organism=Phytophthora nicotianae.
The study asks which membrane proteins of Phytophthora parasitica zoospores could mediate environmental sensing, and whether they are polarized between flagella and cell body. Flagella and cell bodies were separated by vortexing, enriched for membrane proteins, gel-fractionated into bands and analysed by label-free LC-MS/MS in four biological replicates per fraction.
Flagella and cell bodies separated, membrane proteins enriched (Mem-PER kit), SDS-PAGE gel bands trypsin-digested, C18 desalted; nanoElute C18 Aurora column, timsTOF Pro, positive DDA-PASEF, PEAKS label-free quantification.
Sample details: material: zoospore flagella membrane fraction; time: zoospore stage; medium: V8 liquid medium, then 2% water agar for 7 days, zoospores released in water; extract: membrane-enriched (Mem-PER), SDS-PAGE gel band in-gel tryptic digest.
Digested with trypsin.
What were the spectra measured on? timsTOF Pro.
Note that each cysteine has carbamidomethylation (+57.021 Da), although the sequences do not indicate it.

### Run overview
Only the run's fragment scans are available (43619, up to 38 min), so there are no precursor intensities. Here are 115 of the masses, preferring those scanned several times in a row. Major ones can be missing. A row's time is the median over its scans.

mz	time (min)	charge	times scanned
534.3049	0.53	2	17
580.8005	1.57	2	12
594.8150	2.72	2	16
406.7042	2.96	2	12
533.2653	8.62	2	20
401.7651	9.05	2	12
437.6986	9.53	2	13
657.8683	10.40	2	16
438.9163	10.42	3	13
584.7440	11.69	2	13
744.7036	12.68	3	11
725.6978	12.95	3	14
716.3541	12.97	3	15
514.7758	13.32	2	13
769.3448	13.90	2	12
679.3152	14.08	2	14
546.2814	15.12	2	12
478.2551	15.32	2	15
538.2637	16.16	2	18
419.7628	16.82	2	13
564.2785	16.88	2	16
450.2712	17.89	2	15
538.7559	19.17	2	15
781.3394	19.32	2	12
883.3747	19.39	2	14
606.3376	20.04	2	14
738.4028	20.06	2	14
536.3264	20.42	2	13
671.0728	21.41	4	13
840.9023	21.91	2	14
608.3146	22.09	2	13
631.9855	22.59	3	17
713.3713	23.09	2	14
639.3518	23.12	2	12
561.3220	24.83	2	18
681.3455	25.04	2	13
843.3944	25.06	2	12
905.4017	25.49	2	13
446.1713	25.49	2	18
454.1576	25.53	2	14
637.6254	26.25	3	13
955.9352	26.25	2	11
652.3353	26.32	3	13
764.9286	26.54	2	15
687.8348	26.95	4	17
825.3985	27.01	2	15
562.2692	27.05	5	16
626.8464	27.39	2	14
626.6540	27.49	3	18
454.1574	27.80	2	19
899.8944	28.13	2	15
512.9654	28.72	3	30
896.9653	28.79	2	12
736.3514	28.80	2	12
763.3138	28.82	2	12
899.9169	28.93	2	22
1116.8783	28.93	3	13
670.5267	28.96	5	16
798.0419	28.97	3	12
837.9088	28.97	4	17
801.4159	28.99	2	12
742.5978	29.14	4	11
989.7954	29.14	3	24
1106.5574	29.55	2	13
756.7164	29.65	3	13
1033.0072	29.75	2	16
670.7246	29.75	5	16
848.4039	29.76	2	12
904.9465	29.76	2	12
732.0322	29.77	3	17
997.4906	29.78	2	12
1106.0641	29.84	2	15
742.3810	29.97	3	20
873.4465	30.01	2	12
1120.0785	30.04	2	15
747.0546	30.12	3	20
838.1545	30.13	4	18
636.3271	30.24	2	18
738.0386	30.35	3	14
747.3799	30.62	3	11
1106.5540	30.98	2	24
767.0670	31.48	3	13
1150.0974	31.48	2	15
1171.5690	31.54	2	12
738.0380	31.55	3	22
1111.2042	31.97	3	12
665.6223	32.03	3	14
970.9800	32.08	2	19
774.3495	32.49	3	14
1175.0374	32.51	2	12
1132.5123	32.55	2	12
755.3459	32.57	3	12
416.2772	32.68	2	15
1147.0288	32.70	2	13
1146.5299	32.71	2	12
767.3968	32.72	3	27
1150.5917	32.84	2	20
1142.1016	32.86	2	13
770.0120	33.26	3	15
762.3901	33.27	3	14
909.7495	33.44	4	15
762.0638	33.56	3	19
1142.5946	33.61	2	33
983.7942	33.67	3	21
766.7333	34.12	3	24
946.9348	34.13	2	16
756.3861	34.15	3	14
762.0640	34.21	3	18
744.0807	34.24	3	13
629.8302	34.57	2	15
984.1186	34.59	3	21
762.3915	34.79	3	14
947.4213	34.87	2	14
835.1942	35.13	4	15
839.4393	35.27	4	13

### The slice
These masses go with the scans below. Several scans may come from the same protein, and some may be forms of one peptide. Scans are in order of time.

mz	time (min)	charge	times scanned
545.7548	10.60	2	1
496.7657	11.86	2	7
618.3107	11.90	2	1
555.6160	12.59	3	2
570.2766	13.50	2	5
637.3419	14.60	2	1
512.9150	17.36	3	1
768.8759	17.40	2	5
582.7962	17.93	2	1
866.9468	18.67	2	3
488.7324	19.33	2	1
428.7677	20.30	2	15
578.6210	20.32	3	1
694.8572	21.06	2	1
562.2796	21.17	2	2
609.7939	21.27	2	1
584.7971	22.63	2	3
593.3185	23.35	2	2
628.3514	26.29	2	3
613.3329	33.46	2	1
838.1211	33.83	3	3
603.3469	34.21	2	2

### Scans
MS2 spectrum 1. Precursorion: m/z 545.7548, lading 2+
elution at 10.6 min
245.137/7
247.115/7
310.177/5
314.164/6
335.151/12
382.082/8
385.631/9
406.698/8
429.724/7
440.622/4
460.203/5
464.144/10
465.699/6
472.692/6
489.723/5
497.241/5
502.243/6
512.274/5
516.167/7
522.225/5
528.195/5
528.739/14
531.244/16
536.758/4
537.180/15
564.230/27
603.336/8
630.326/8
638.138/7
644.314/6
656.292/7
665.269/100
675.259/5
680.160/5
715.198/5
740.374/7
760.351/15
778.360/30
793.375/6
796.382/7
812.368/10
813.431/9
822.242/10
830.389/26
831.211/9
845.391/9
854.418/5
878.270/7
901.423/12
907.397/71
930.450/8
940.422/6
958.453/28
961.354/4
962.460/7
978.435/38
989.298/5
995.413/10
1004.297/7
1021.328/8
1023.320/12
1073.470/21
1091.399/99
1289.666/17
ID: DKTDALDAAGN
Confidence in the match: leaning, 80%
Alternatives: none of these [doubtful, 20%]
From: H(+)-exporting diphosphatase (AM588_10003207, A0A0W8D627), if the peptide is right
Fragment assignments: b10+ 958.453; b8+ 830.389; b5+ 531.244; b9+ 901.423; b8-H2O+ 812.368; b8-H2O++ 406.698; a10+ 930.450; b6+ 644.314; b10-H2O+ 940.422; b4+ 460.203; precursor-H2O++ 536.758

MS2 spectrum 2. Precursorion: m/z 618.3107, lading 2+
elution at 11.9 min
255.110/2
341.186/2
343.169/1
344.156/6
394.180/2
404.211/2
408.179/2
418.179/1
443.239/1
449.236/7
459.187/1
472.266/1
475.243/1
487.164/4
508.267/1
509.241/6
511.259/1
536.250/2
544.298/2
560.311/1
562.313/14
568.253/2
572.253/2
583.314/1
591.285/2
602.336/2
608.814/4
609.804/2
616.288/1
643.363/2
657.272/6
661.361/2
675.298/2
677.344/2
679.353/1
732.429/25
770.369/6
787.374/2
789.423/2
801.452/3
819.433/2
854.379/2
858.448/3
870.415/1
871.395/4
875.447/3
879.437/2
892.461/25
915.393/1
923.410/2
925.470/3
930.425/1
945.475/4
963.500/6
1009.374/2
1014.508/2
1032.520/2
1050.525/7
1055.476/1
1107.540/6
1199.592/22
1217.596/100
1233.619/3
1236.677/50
ID: QGSACLGLTSNK
Confidence in the match: confident, 99%
From: Proteasome subunit alpha type (AM587_10016055, W2NNZ5)
Fragment assignments: y7+ 732.429; y8+ 892.461; y5+ 562.313; y10+ 1050.525; y4+ 449.236; b7-NH3+ 657.272; y9+ 963.500; b4+ 344.156; y11+ 1107.540; y9-H2O+ 945.475; b9-NH3+ 871.395; b5-NH3+ 487.164; b3-H2O+ 255.110; y10-H2O+ 1032.520; precursor-NH3++ 609.804; b8+ 787.374; b9-H2O+ 870.415

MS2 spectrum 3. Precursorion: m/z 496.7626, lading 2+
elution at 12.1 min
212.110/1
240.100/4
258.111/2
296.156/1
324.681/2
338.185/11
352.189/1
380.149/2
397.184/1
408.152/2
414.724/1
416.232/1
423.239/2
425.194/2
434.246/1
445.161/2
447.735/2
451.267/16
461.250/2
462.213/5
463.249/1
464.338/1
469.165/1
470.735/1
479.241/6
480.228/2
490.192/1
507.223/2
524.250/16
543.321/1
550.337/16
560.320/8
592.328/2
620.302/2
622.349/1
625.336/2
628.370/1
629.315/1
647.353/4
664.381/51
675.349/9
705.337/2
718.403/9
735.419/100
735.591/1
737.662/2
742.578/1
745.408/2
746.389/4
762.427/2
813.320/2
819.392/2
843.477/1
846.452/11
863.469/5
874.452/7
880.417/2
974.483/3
ID: EQANVLYR
Confidence in the match: confident, 99%
From: Complex 1 LYR protein domain-containing protein (L915_03360, W2HG88)
Fragment assignments: y6+ 735.419; y5+ 664.381; y4+ 550.337; b5-H2O+ 524.250; y3+ 451.267; y7-NH3+ 846.452; y2+ 338.185; y7+ 863.469; b2-H2O+ 240.100; y5-NH3+ 647.353; b2+ 258.111; y3-NH3+ 434.246

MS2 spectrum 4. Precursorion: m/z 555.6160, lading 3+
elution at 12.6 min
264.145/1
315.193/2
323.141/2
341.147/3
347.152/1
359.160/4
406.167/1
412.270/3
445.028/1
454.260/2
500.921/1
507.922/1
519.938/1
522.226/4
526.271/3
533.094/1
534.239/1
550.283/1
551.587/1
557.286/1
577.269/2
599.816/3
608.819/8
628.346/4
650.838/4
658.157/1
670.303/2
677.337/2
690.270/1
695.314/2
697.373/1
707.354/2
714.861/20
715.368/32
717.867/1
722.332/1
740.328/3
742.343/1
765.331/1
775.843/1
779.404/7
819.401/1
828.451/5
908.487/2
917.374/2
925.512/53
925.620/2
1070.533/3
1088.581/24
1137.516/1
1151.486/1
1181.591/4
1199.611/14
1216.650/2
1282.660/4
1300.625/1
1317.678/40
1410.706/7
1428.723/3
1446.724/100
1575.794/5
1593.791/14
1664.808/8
ID: AFETQYPLSTDHKK
Confidence in the match: confident, 99%
From: H(+)-exporting diphosphatase (AM588_10003207, A0A0W8D627)
Fragment assignments: y12+ 1446.724; y8+ 925.512; y11+ 1317.678; y6+ 715.368; y9+ 1088.581; y12-H2O++ 714.861; y10-NH3+ 1199.611; y13+ 1593.791; y10++ 608.819; y13-H2O+ 1575.794; y7+ 828.451; y11-NH3++ 650.838; internal ETQ 359.160; y5+ 628.346; y10-H2O++ 599.816; internal ETQ-H2O 341.147; y3+ 412.270; y12-H2O+ 1428.723; b6+ 740.328; y8-NH3+ 908.487; y10+ 1216.650; b5+ 577.269; y8-H2O++ 454.260; y6-H2O+ 697.373

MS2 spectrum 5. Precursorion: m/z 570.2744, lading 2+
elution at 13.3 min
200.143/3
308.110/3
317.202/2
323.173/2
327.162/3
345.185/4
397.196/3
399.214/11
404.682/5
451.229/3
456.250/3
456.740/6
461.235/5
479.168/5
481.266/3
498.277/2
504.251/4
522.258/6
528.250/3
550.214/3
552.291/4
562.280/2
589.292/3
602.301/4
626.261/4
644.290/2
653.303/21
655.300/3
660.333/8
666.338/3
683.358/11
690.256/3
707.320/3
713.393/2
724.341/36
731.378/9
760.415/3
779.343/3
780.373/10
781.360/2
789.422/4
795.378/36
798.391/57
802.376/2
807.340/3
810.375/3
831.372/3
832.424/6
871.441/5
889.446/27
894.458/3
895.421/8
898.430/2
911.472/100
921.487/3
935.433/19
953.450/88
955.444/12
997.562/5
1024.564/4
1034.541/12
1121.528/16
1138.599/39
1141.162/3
ID: SVGTAAMEM[+15.9949]VK
Confidence in the match: confident, 99%
From: H(+)-exporting diphosphatase (AM588_10003207, A0A0W8D627)
Fragment assignments: y9+ 953.450; y6+ 724.341; y7+ 795.378; y9-CH4SO+ 889.446; y5+ 653.303; y9-H2O+ 935.433; y7-CH4SO+ 731.378; y8-CH4SO+ 832.424; y4+ 522.258; internal AMEM[+15.9949] 479.168; y4-H2O+ 504.251; y6-NH3+ 707.320

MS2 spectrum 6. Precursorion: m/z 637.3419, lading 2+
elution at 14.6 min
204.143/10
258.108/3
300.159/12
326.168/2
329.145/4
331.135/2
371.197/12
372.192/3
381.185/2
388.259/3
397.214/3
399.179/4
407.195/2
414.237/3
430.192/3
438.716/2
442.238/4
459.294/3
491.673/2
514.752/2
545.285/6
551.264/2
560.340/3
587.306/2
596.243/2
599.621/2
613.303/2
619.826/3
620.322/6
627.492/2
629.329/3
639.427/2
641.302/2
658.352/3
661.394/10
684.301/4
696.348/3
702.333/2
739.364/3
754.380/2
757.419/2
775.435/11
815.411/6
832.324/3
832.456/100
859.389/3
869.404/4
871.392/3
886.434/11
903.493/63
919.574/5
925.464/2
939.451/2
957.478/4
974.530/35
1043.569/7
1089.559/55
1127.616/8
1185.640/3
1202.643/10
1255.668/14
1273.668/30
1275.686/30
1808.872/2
ID: ALDAAGNTTAAIGK
Confidence in the match: confident, 99%
From: H(+)-exporting diphosphatase (AM588_10003207, A0A0W8D627)
Fragment assignments: y9+ 832.456; y10+ 903.493; y12+ 1089.559; y11+ 974.530; b4+ 371.197; b3+ 300.159; y8+ 775.435; b10+ 886.434; y7+ 661.394; y13+ 1202.643; y12++ 545.285; b9+ 815.411; b5+ 442.238; b10-NH3+ 869.404; b11+ 957.478; y6+ 560.340; a5+ 414.237; y13-NH3+ 1185.640; y4+ 388.259; b8-H2O+ 696.348; y5+ 459.294; b7+ 613.303; y8-H2O+ 757.419; b11-H2O+ 939.451

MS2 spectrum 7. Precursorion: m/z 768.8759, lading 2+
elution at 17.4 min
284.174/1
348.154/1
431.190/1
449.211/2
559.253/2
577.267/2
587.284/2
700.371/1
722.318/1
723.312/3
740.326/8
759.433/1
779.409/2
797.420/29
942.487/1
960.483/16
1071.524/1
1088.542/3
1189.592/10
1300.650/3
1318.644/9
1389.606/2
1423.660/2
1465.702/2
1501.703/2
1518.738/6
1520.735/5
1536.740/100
Compared with scan 4, this peptide measures about 128.09 Da lighter. Shared peaks include that scan's b5+ and b6+. Shifted by that mass: scan 4's y3+ to 284.174 (y2+ here), y6+ to 587.284 (y5+ here), y7+ to 700.371 (y6+ here), y8+ to 797.420 (y7+ here), y9+ to 960.483 (y8+ here).
ID: AFETQYPLSTDHK
Confidence in the match: confident, 99%
From: H(+)-exporting diphosphatase (AM588_10003207, A0A0W8D627)
Fragment assignments: precursor+ 1536.740; y7+ 797.420; y8+ 960.483; y10+ 1189.592; y11+ 1318.644; b6+ 740.326; b6-NH3+ 723.312; y9+ 1088.542; y11-H2O+ 1300.650; y5+ 587.284; y12+ 1465.702; b5-H2O+ 559.253; y7-H2O+ 779.409; b4+ 449.211; b5+ 577.267; y9-NH3+ 1071.524; y8-H2O+ 942.487; b4-H2O+ 431.190; y2+ 284.174; b6-H2O+ 722.318; b3+ 348.154; y6+ 700.371

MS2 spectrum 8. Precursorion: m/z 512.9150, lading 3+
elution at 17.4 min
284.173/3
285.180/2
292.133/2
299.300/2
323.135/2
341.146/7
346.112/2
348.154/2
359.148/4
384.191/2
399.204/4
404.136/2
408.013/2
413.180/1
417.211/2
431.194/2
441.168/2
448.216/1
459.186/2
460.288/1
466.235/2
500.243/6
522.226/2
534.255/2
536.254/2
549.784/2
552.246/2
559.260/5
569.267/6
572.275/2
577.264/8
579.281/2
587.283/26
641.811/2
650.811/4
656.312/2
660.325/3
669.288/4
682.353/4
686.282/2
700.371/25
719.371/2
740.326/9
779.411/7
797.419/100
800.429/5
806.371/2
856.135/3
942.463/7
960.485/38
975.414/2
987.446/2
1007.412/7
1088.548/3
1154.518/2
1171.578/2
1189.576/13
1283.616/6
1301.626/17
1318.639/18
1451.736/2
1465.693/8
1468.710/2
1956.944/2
The same neutral mass as scan 7, at another charge and at about the same time. The peaks in common include that scan's y5+, y6+, y7+, y8+, y9+, y10+, y11+ and y12+.
ID: AFETQYPLSTDHK
Confidence in the match: confident, 99%
From: H(+)-exporting diphosphatase (AM588_10003207, A0A0W8D627)
Fragment assignments: y7+ 797.419; y8+ 960.485; y5+ 587.283; y6+ 700.371; y11+ 1318.639; y11-NH3+ 1301.626; y10+ 1189.576; b6+ 740.326; y12+ 1465.693; b5+ 577.264; y7-H2O+ 779.411; y8-H2O+ 942.463; y5-H2O+ 569.267; y4+ 500.243; b5-H2O+ 559.260; y11-H2O++ 650.811; y6-H2O+ 682.353; y3+ 399.204; y9+ 1088.548; y2+ 284.173; internal QY 292.133; b4-H2O+ 431.194; y9-NH3++ 536.254; y10-H2O+ 1171.578; b3+ 348.154; internal ETQY 522.226

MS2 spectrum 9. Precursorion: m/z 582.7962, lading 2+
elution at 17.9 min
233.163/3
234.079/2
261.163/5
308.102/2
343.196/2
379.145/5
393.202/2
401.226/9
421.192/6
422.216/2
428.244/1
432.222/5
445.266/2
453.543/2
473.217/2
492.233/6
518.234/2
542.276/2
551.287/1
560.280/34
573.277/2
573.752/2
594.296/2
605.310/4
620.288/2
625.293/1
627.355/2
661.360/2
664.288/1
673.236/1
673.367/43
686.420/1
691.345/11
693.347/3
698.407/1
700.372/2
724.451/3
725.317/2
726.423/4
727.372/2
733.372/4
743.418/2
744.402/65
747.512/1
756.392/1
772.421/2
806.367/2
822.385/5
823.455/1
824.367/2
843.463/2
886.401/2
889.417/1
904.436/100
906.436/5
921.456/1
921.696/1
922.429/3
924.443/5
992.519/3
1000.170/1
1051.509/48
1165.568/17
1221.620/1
ID: IFCAIQEGAR
Confidence in the match: confident, 99%
From: H(+)-exporting diphosphatase (AM588_10003207, A0A0W8D627)
Fragment assignments: y8+ 904.436; y7+ 744.402; y9+ 1051.509; y6+ 673.367; y5+ 560.280; b3+ 421.192; b4+ 492.233; b2+ 261.163; y4+ 432.222; internal FCA 379.145; b6+ 733.372; b5+ 605.310; a2+ 233.163; a3+ 393.202; y7-NH3+ 727.372; internal CAIQ 473.217; y5-H2O+ 542.276

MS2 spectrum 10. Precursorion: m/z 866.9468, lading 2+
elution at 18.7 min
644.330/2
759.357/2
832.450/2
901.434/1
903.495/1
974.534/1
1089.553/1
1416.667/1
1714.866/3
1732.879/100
Relative to scan 6, this peptide measures about 459.21 Da heavier. Recurring here: that scan's y9+, y10+, y11+ and y12+. Shifted by that mass: that scan's b3+ to 759.357 (b7+ here), b5+ to 901.434 (b9+ here), b11+ to 1416.667 (b15+ here).
ID: DKTDALDAAGNTTAAIGK
Confidence in the match: fairly confident, 90%
From: H(+)-exporting diphosphatase (AM588_10003207, A0A0W8D627)
Fragment assignments: precursor+ 1732.879; y9+ 832.450; b7+ 759.357; b6+ 644.330; y12+ 1089.553; y11+ 974.534; y10+ 903.495; b15+ 1416.667; b9+ 901.434

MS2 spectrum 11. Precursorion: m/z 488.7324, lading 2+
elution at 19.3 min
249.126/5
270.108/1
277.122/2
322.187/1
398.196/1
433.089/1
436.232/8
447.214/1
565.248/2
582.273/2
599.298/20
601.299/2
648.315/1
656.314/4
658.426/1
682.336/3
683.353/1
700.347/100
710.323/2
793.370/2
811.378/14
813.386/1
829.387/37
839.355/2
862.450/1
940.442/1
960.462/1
ID: FETYNFR
Confidence in the match: confident, 99%
From: Complex 1 LYR protein domain-containing protein (L915_03360, W2HG88)
Fragment assignments: y5+ 700.347; y6+ 829.387; y4+ 599.298; y6-H2O+ 811.378; y3+ 436.232; a2+ 249.126; y5-H2O+ 682.336; b2+ 277.122; y4-NH3+ 582.273; y2+ 322.187

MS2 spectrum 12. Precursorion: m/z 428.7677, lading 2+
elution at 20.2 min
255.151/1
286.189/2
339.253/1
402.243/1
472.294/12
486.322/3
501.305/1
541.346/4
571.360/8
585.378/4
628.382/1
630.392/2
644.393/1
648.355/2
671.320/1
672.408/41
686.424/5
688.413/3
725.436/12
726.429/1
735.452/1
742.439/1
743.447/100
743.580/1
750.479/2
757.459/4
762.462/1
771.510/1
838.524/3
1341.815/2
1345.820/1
ID: not identified

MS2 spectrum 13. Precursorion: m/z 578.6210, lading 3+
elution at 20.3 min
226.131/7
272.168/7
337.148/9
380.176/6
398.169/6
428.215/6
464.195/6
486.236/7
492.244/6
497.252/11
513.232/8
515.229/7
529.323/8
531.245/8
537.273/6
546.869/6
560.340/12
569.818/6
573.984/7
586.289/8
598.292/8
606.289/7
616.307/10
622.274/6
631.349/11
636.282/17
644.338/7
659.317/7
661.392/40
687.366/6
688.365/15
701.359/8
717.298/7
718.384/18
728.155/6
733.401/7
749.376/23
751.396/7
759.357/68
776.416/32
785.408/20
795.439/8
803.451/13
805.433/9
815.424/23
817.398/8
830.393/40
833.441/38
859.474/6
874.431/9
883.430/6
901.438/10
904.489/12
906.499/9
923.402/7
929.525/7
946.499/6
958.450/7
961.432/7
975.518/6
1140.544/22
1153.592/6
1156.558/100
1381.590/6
Relative to scan 10, the neutral mass is about 0.96 Da heavier. Recurring here: scan 10's b6+, b7+ and b9+. Shifted by that mass: that scan's y11+ to 975.518.
ID: DKTDALDAAGN[+0.9840]TTAAIGK
Confidence in the match: fairly confident, 90%
From: H(+)-exporting diphosphatase (AM588_10003207, A0A0W8D627)
Fragment assignments: b7+ 759.357; b8+ 830.393; y7+ 661.392; y9+ 833.441; y8+ 776.416; y9-H2O+ 815.424; y6+ 560.340; y10+ 904.489; b9+ 901.438; b5+ 531.245; b5-H2O+ 513.232; b6+ 644.338; b10+ 958.450; b9-H2O+ 883.430; y11+ 975.518; b7++ 380.176

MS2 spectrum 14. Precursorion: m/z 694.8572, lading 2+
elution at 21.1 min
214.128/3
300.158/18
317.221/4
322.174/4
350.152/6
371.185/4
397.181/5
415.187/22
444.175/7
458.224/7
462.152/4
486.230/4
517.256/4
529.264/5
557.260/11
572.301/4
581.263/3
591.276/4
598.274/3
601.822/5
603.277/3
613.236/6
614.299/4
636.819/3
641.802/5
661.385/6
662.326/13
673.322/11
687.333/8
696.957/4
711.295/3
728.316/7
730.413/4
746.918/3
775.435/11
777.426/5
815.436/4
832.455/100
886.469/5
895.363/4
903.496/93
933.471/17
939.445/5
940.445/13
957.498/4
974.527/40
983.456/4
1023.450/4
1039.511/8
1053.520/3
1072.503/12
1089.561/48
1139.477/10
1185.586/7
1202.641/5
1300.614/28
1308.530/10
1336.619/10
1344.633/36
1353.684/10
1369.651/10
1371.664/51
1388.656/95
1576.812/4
Against scan 6, this peptide measures about 115.03 Da heavier. Shared peaks include scan 6's y7+, y8+, y9+, y10+, y11+, y12+ and y13+. Shifted by that mass: that scan's b3+ to 415.187 (b4+ here), b4+ to 486.230 (b5+ here), b5+ to 557.260 (b6+ here), b11+ to 1072.503 (b12+ here).
ID: DALDAAGNTTAAIGK
Confidence in the match: confident, 99%
From: H(+)-exporting diphosphatase (AM588_10003207, A0A0W8D627)
Fragment assignments: y9+ 832.455; y10+ 903.496; y12+ 1089.561; y11+ 974.527; b4+ 415.187; b3+ 300.158; b12+ 1072.503; b6+ 557.260; y8+ 775.435; b8+ 728.316; a5+ 458.224; b13+ 1185.586; y7+ 661.385; y13++ 601.822; b4-H2O+ 397.181; y13+ 1202.641; a6+ 529.264; y10-NH3+ 886.469; b11-H2O+ 983.456; y9-NH3+ 815.436; b5+ 486.230; y3+ 317.221; y11-NH3+ 957.498; b8-NH3+ 711.295

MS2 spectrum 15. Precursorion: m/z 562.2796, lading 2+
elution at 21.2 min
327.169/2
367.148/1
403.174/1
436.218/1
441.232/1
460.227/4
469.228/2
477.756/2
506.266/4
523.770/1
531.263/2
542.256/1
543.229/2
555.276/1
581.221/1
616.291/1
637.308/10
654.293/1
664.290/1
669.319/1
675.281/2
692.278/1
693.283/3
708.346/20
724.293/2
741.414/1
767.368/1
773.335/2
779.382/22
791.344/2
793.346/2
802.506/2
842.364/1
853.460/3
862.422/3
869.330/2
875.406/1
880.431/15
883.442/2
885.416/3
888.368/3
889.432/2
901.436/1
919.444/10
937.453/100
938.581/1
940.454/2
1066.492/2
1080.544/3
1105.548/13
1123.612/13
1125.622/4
Compared with scan 5, the neutral mass is about 15.99 Da lighter. Moved by the same mass: scan 5's y4+ to 506.266, y5+ to 637.308, y6+ to 708.346, y7+ to 779.382, y9+ to 937.453.
ID: SVGTAAMEMVK
Confidence in the match: confident, 99%
From: H(+)-exporting diphosphatase (AM588_10003207, A0A0W8D627)
Fragment assignments: y9+ 937.453; y7+ 779.382; y6+ 708.346; y8+ 880.431; y5+ 637.308; y9-H2O+ 919.444; y4+ 506.266; y9-H2O++ 460.227; y8-H2O+ 862.422; b4-H2O+ 327.169; y9++ 469.228

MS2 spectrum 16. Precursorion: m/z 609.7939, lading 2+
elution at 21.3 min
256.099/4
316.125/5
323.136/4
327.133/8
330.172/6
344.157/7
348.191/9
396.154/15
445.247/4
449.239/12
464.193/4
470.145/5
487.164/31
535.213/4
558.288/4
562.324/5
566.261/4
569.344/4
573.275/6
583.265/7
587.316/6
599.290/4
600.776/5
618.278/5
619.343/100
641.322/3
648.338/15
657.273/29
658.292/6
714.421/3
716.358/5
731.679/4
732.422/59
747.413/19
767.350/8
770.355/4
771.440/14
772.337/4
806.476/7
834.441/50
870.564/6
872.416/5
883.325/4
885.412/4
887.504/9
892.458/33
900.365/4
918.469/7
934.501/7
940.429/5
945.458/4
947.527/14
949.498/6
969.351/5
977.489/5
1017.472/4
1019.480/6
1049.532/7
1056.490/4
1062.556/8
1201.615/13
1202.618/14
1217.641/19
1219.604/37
Compared with scan 2, this peptide measures about 17.03 Da lighter. Recurring here: scan 2's y4+, y5+, y7+ and y8+. Shifted by that mass: scan 2's b8+ to 770.355.
ID: [-17.0265]-QGSACLGLTSNK
Confidence in the match: confident, 99%
From: Proteasome subunit alpha type (AM587_10016055, W2NNZ5)
Fragment assignments: y6+ 619.343; y7+ 732.422; y8+ 892.458; b5+ 487.164; b7+ 657.273; y4+ 449.239; y3+ 348.191; b4+ 327.133; b10-H2O+ 940.429; y5+ 562.324; b8+ 770.355; b3+ 256.099; y7-H2O+ 714.421

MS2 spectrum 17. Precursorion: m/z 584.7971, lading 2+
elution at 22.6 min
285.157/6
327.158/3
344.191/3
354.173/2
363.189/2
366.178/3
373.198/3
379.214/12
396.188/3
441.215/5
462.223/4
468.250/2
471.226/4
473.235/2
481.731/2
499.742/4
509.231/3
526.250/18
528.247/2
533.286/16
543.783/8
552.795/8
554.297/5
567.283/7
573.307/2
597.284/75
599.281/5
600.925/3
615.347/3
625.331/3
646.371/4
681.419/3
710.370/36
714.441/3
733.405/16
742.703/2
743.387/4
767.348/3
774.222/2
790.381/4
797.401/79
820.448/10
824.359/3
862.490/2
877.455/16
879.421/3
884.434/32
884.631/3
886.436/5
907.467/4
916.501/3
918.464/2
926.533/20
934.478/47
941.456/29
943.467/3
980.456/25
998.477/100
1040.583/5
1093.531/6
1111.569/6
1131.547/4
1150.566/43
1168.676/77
ID: GLGGSSIAM[+15.9949]FGR
Confidence in the match: confident, 99%
From: H(+)-exporting diphosphatase (AM588_10003207, A0A0W8D627)
Fragment assignments: y10+ 998.477; y7+ 797.401; y5+ 597.284; y10-CH4SO+ 934.478; y6+ 710.370; y8+ 884.434; y9+ 941.456; y4+ 526.250; y7-CH4SO+ 733.405; y5-CH4SO+ 533.286; y9-CH4SO+ 877.455; y3+ 379.214; precursor-CH4SO++ 552.795; y11+ 1111.569; b4+ 285.157; b6-H2O+ 441.215; b7-H2O+ 554.297; y10++ 499.742; y9-H2O++ 462.223; y6-CH4SO+ 646.371; b9+ 790.381; b8-H2O+ 625.331

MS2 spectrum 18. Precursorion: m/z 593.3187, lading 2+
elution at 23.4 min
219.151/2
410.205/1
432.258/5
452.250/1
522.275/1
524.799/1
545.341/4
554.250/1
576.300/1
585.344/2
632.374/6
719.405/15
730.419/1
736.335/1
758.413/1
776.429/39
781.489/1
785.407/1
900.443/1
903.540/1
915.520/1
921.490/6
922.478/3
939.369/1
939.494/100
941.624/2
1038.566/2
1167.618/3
ID: FVYGSSITVGR
Confidence in the match: confident, 99%
From: Proteasome subunit alpha type (AM587_10016055, W2NNZ5)
Fragment assignments: y9+ 939.494; y8+ 776.429; y7+ 719.405; y6+ 632.374; y9-H2O+ 921.490; y4+ 432.258; y5+ 545.341; a2+ 219.151; y10+ 1038.566; b3+ 410.205; y8-H2O+ 758.413

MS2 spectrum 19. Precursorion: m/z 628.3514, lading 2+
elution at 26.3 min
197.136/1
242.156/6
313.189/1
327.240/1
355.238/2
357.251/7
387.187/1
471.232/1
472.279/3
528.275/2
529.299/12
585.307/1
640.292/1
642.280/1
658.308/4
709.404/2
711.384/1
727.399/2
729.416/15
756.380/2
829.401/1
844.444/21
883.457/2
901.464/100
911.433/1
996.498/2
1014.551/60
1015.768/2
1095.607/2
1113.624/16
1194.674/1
ID: AAVIGDTVGDPLK
Confidence in the match: confident, 99%
From: H(+)-exporting diphosphatase (AM588_10003207, A0A0W8D627)
Fragment assignments: y9+ 901.464; y10+ 1014.551; y8+ 844.444; y11+ 1113.624; y7+ 729.416; y5+ 529.299; y3+ 357.251; y4+ 472.279; b11+ 996.498; b4+ 355.238; y9-H2O+ 883.457; b8+ 727.399; y11-H2O+ 1095.607; a4+ 327.240; internal IGDT 387.187

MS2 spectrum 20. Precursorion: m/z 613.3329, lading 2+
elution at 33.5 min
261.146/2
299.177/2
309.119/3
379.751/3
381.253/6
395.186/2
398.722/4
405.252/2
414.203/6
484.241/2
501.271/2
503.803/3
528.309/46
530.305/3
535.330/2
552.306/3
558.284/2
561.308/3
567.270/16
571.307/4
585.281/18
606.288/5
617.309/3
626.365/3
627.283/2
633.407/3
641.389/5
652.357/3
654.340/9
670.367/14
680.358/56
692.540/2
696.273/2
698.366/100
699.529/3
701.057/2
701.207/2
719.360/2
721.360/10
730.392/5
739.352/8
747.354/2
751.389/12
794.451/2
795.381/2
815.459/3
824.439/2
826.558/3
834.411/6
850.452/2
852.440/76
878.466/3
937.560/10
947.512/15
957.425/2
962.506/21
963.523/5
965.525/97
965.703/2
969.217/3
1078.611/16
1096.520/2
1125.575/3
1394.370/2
ID: HQFATIPGLLE
Confidence in the match: confident, 99%
From: H(+)-exporting diphosphatase (AM588_10003207, A0A0W8D627)
Fragment assignments: b6+ 698.366; b9+ 965.525; b8+ 852.440; b6-H2O+ 680.358; y5+ 528.309; b5+ 585.281; b5-H2O+ 567.270; b10+ 1078.611; b9-H2O+ 947.512; a6+ 670.367; internal IPGL 381.253; y6+ 641.389; b3-H2O+ 395.186; y2+ 261.146

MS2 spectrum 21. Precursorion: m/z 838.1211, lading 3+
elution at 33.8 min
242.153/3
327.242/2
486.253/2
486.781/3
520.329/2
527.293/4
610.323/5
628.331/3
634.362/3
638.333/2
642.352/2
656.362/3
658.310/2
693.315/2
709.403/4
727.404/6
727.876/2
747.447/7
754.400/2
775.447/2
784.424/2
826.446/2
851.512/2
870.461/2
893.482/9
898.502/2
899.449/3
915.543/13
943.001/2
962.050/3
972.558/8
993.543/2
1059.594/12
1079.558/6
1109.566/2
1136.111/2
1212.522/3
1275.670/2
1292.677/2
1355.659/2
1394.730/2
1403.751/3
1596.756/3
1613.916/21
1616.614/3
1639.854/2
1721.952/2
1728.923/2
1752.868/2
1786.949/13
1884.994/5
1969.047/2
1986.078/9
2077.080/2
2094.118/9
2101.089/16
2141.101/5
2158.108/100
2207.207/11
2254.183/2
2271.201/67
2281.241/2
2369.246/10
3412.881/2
Against scan 19, the neutral mass is about 1256.65 Da heavier. The peaks in common include that scan's b8+. Shifted by that mass: that scan's y3+ to 1613.916 (y15+ here), y4+ to 1728.923 (y16+ here), y7+ to 1986.078 (y19+ here), y8+ to 2101.089 (y20+ here), y9+ to 2158.108 (y21+ here).
ID: AAVIGDTVGDPLKDTSGPALNILM[+15.9949]K
Confidence in the match: confident, 99%
From: H(+)-exporting diphosphatase (AM588_10003207, A0A0W8D627)
Fragment assignments: y21+ 2158.108; y22+ 2271.201; y15+ 1613.916; y20+ 2101.089; y8+ 915.543; y10+ 1059.594; y22-CH4SO+ 2207.207; y21-CH4SO+ 2094.118; y17++ 893.482; y19+ 1986.078; y9+ 972.558; y6+ 747.447; b8+ 727.404; y21++ 1079.558; y21-NH3+ 2141.101; y18+ 1884.994; b7-H2O+ 610.323; y5+ 634.362; b3+ 242.153; y9++ 486.781; b7+ 628.331; y13+ 1403.751; b10+ 899.449; y22-NH3+ 2254.183; y17-CH4SO+ 1721.952; y19++ 993.543; internal PLKDTS 642.352; y8-NH3+ 898.502; b12+ 1109.566; y19-NH3+ 1969.047; y12++ 638.333; y12+ 1275.670; y16+ 1728.923; y18++ 943.001; y22++ 1136.111; b9+ 784.424

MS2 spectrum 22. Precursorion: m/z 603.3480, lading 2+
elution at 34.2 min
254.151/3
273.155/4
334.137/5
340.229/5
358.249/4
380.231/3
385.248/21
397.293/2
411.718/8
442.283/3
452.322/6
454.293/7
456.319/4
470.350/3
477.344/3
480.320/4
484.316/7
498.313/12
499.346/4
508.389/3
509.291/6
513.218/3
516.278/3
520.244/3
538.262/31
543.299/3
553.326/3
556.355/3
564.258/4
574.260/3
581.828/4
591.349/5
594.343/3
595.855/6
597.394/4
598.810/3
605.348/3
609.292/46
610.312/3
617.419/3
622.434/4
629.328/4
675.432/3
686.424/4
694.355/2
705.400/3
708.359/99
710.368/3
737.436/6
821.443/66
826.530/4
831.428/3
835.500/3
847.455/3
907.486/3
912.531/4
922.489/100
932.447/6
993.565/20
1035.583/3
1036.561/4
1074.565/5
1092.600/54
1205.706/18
ID: LGLTLVAFDEK
Confidence in the match: confident, 99%
From: IFT81 calponin homology domain-containing protein (L914_19374, W2MAN9)
Fragment assignments: y8+ 922.489; y6+ 708.359; y7+ 821.443; y10+ 1092.600; y5+ 609.292; b4+ 385.248; y9-H2O++ 509.291; b9-H2O+ 912.531; b6+ 597.394; b5-H2O+ 480.320; precursor-H2O++ 594.343; y4-H2O+ 520.244; y9+ 1035.583

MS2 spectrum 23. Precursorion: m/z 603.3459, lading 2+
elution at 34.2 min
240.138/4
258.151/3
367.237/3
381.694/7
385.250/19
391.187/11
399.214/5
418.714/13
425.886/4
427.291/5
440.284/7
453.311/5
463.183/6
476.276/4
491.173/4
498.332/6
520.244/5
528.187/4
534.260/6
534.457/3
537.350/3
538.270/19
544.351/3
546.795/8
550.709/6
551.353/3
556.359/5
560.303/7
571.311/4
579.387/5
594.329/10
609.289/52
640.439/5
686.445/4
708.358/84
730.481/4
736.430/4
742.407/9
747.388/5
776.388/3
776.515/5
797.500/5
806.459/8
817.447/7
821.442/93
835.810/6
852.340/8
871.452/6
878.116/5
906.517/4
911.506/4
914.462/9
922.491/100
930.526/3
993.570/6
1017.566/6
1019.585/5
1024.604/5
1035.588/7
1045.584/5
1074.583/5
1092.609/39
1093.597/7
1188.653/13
The same precursor as scan 22 and at about the same time. Shared peaks include that scan's b4+, y5+, y6+, y7+, y8+, y9+ and y10+.
ID: LGLTLVAFDEK
Confidence in the match: confident, 99%
From: IFT81 calponin homology domain-containing protein (L914_19374, W2MAN9)
Fragment assignments: y8+ 922.491; y7+ 821.442; y6+ 708.358; y5+ 609.289; y10+ 1092.609; b4+ 385.250; y3+ 391.187; precursor-H2O++ 594.329; y10++ 546.795; y9+ 1035.588; y9-H2O+ 1017.566; internal AFDE 463.183; b5+ 498.332; b8-H2O+ 797.500; y10-H2O+ 1074.583; b6-H2O+ 579.387; y4-H2O+ 520.244; internal LTLV 427.291; b4-H2O+ 367.237; b9+ 930.526

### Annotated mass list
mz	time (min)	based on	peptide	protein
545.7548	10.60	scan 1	DKTDALDAAGN (uncertain)	H(+)-exporting diphosphatase (A0A0W8D627), if the peptide is right
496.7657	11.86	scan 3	EQANVLYR	Complex 1 LYR protein domain-containing protein (W2HG88)
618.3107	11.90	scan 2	QGSACLGLTSNK	Proteasome subunit alpha type (W2NNZ5)
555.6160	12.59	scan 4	AFETQYPLSTDHKK	H(+)-exporting diphosphatase (A0A0W8D627)
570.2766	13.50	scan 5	SVGTAAMEM[+15.9949]VK	H(+)-exporting diphosphatase (A0A0W8D627)
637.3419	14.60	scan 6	ALDAAGNTTAAIGK	H(+)-exporting diphosphatase (A0A0W8D627)
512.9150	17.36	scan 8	AFETQYPLSTDHK	H(+)-exporting diphosphatase (A0A0W8D627)
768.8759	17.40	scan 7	AFETQYPLSTDHK	H(+)-exporting diphosphatase (A0A0W8D627)
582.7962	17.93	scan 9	IFCAIQEGAR	H(+)-exporting diphosphatase (A0A0W8D627)
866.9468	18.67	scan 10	DKTDALDAAGNTTAAIGK	H(+)-exporting diphosphatase (A0A0W8D627)
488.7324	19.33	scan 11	FETYNFR	Complex 1 LYR protein domain-containing protein (W2HG88)
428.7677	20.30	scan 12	unassigned	-
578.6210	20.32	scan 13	DKTDALDAAGN[+0.9840]TTAAIGK	H(+)-exporting diphosphatase (A0A0W8D627)
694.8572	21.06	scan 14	DALDAAGNTTAAIGK	H(+)-exporting diphosphatase (A0A0W8D627)
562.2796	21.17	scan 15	SVGTAAMEMVK	H(+)-exporting diphosphatase (A0A0W8D627)
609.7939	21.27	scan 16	[-17.0265]-QGSACLGLTSNK	Proteasome subunit alpha type (W2NNZ5)
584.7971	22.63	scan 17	GLGGSSIAM[+15.9949]FGR	H(+)-exporting diphosphatase (A0A0W8D627)
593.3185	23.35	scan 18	FVYGSSITVGR	Proteasome subunit alpha type (W2NNZ5)
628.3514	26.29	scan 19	AAVIGDTVGDPLK	H(+)-exporting diphosphatase (A0A0W8D627)
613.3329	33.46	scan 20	HQFATIPGLLE	H(+)-exporting diphosphatase (A0A0W8D627)
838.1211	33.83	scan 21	AAVIGDTVGDPLKDTSGPALNILM[+15.9949]K	H(+)-exporting diphosphatase (A0A0W8D627)
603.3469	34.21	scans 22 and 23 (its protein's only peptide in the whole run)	LGLTLVAFDEK	IFT81 calponin homology domain-containing protein (W2MAN9) (rests on one peptide)

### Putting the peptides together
- Scans 2, 16 and 18: 2 peptides of Proteasome subunit alpha type (AM587_10016055, W2NNZ5). These scans cover residues 31-42 and 97-107 of its 253 residues.
- Scans 3 and 11: 2 peptides of Complex 1 LYR protein domain-containing protein (L915_03360, W2HG88). These scans cover residues 45-51 and 84-91 of its 112 residues.
- Scans 4, 5, 6, 7, 8, 9, 10, 13, 14, 15, 17, 19, 20 and 21: 11 peptides of H(+)-exporting diphosphatase (AM588_10003207, A0A0W8D627). These scans cover residues 59-68, 184-197, 206-217, 496-513, 568-578, 582-592 and 698-722 of its 780 residues. Scan 1 may belong here too.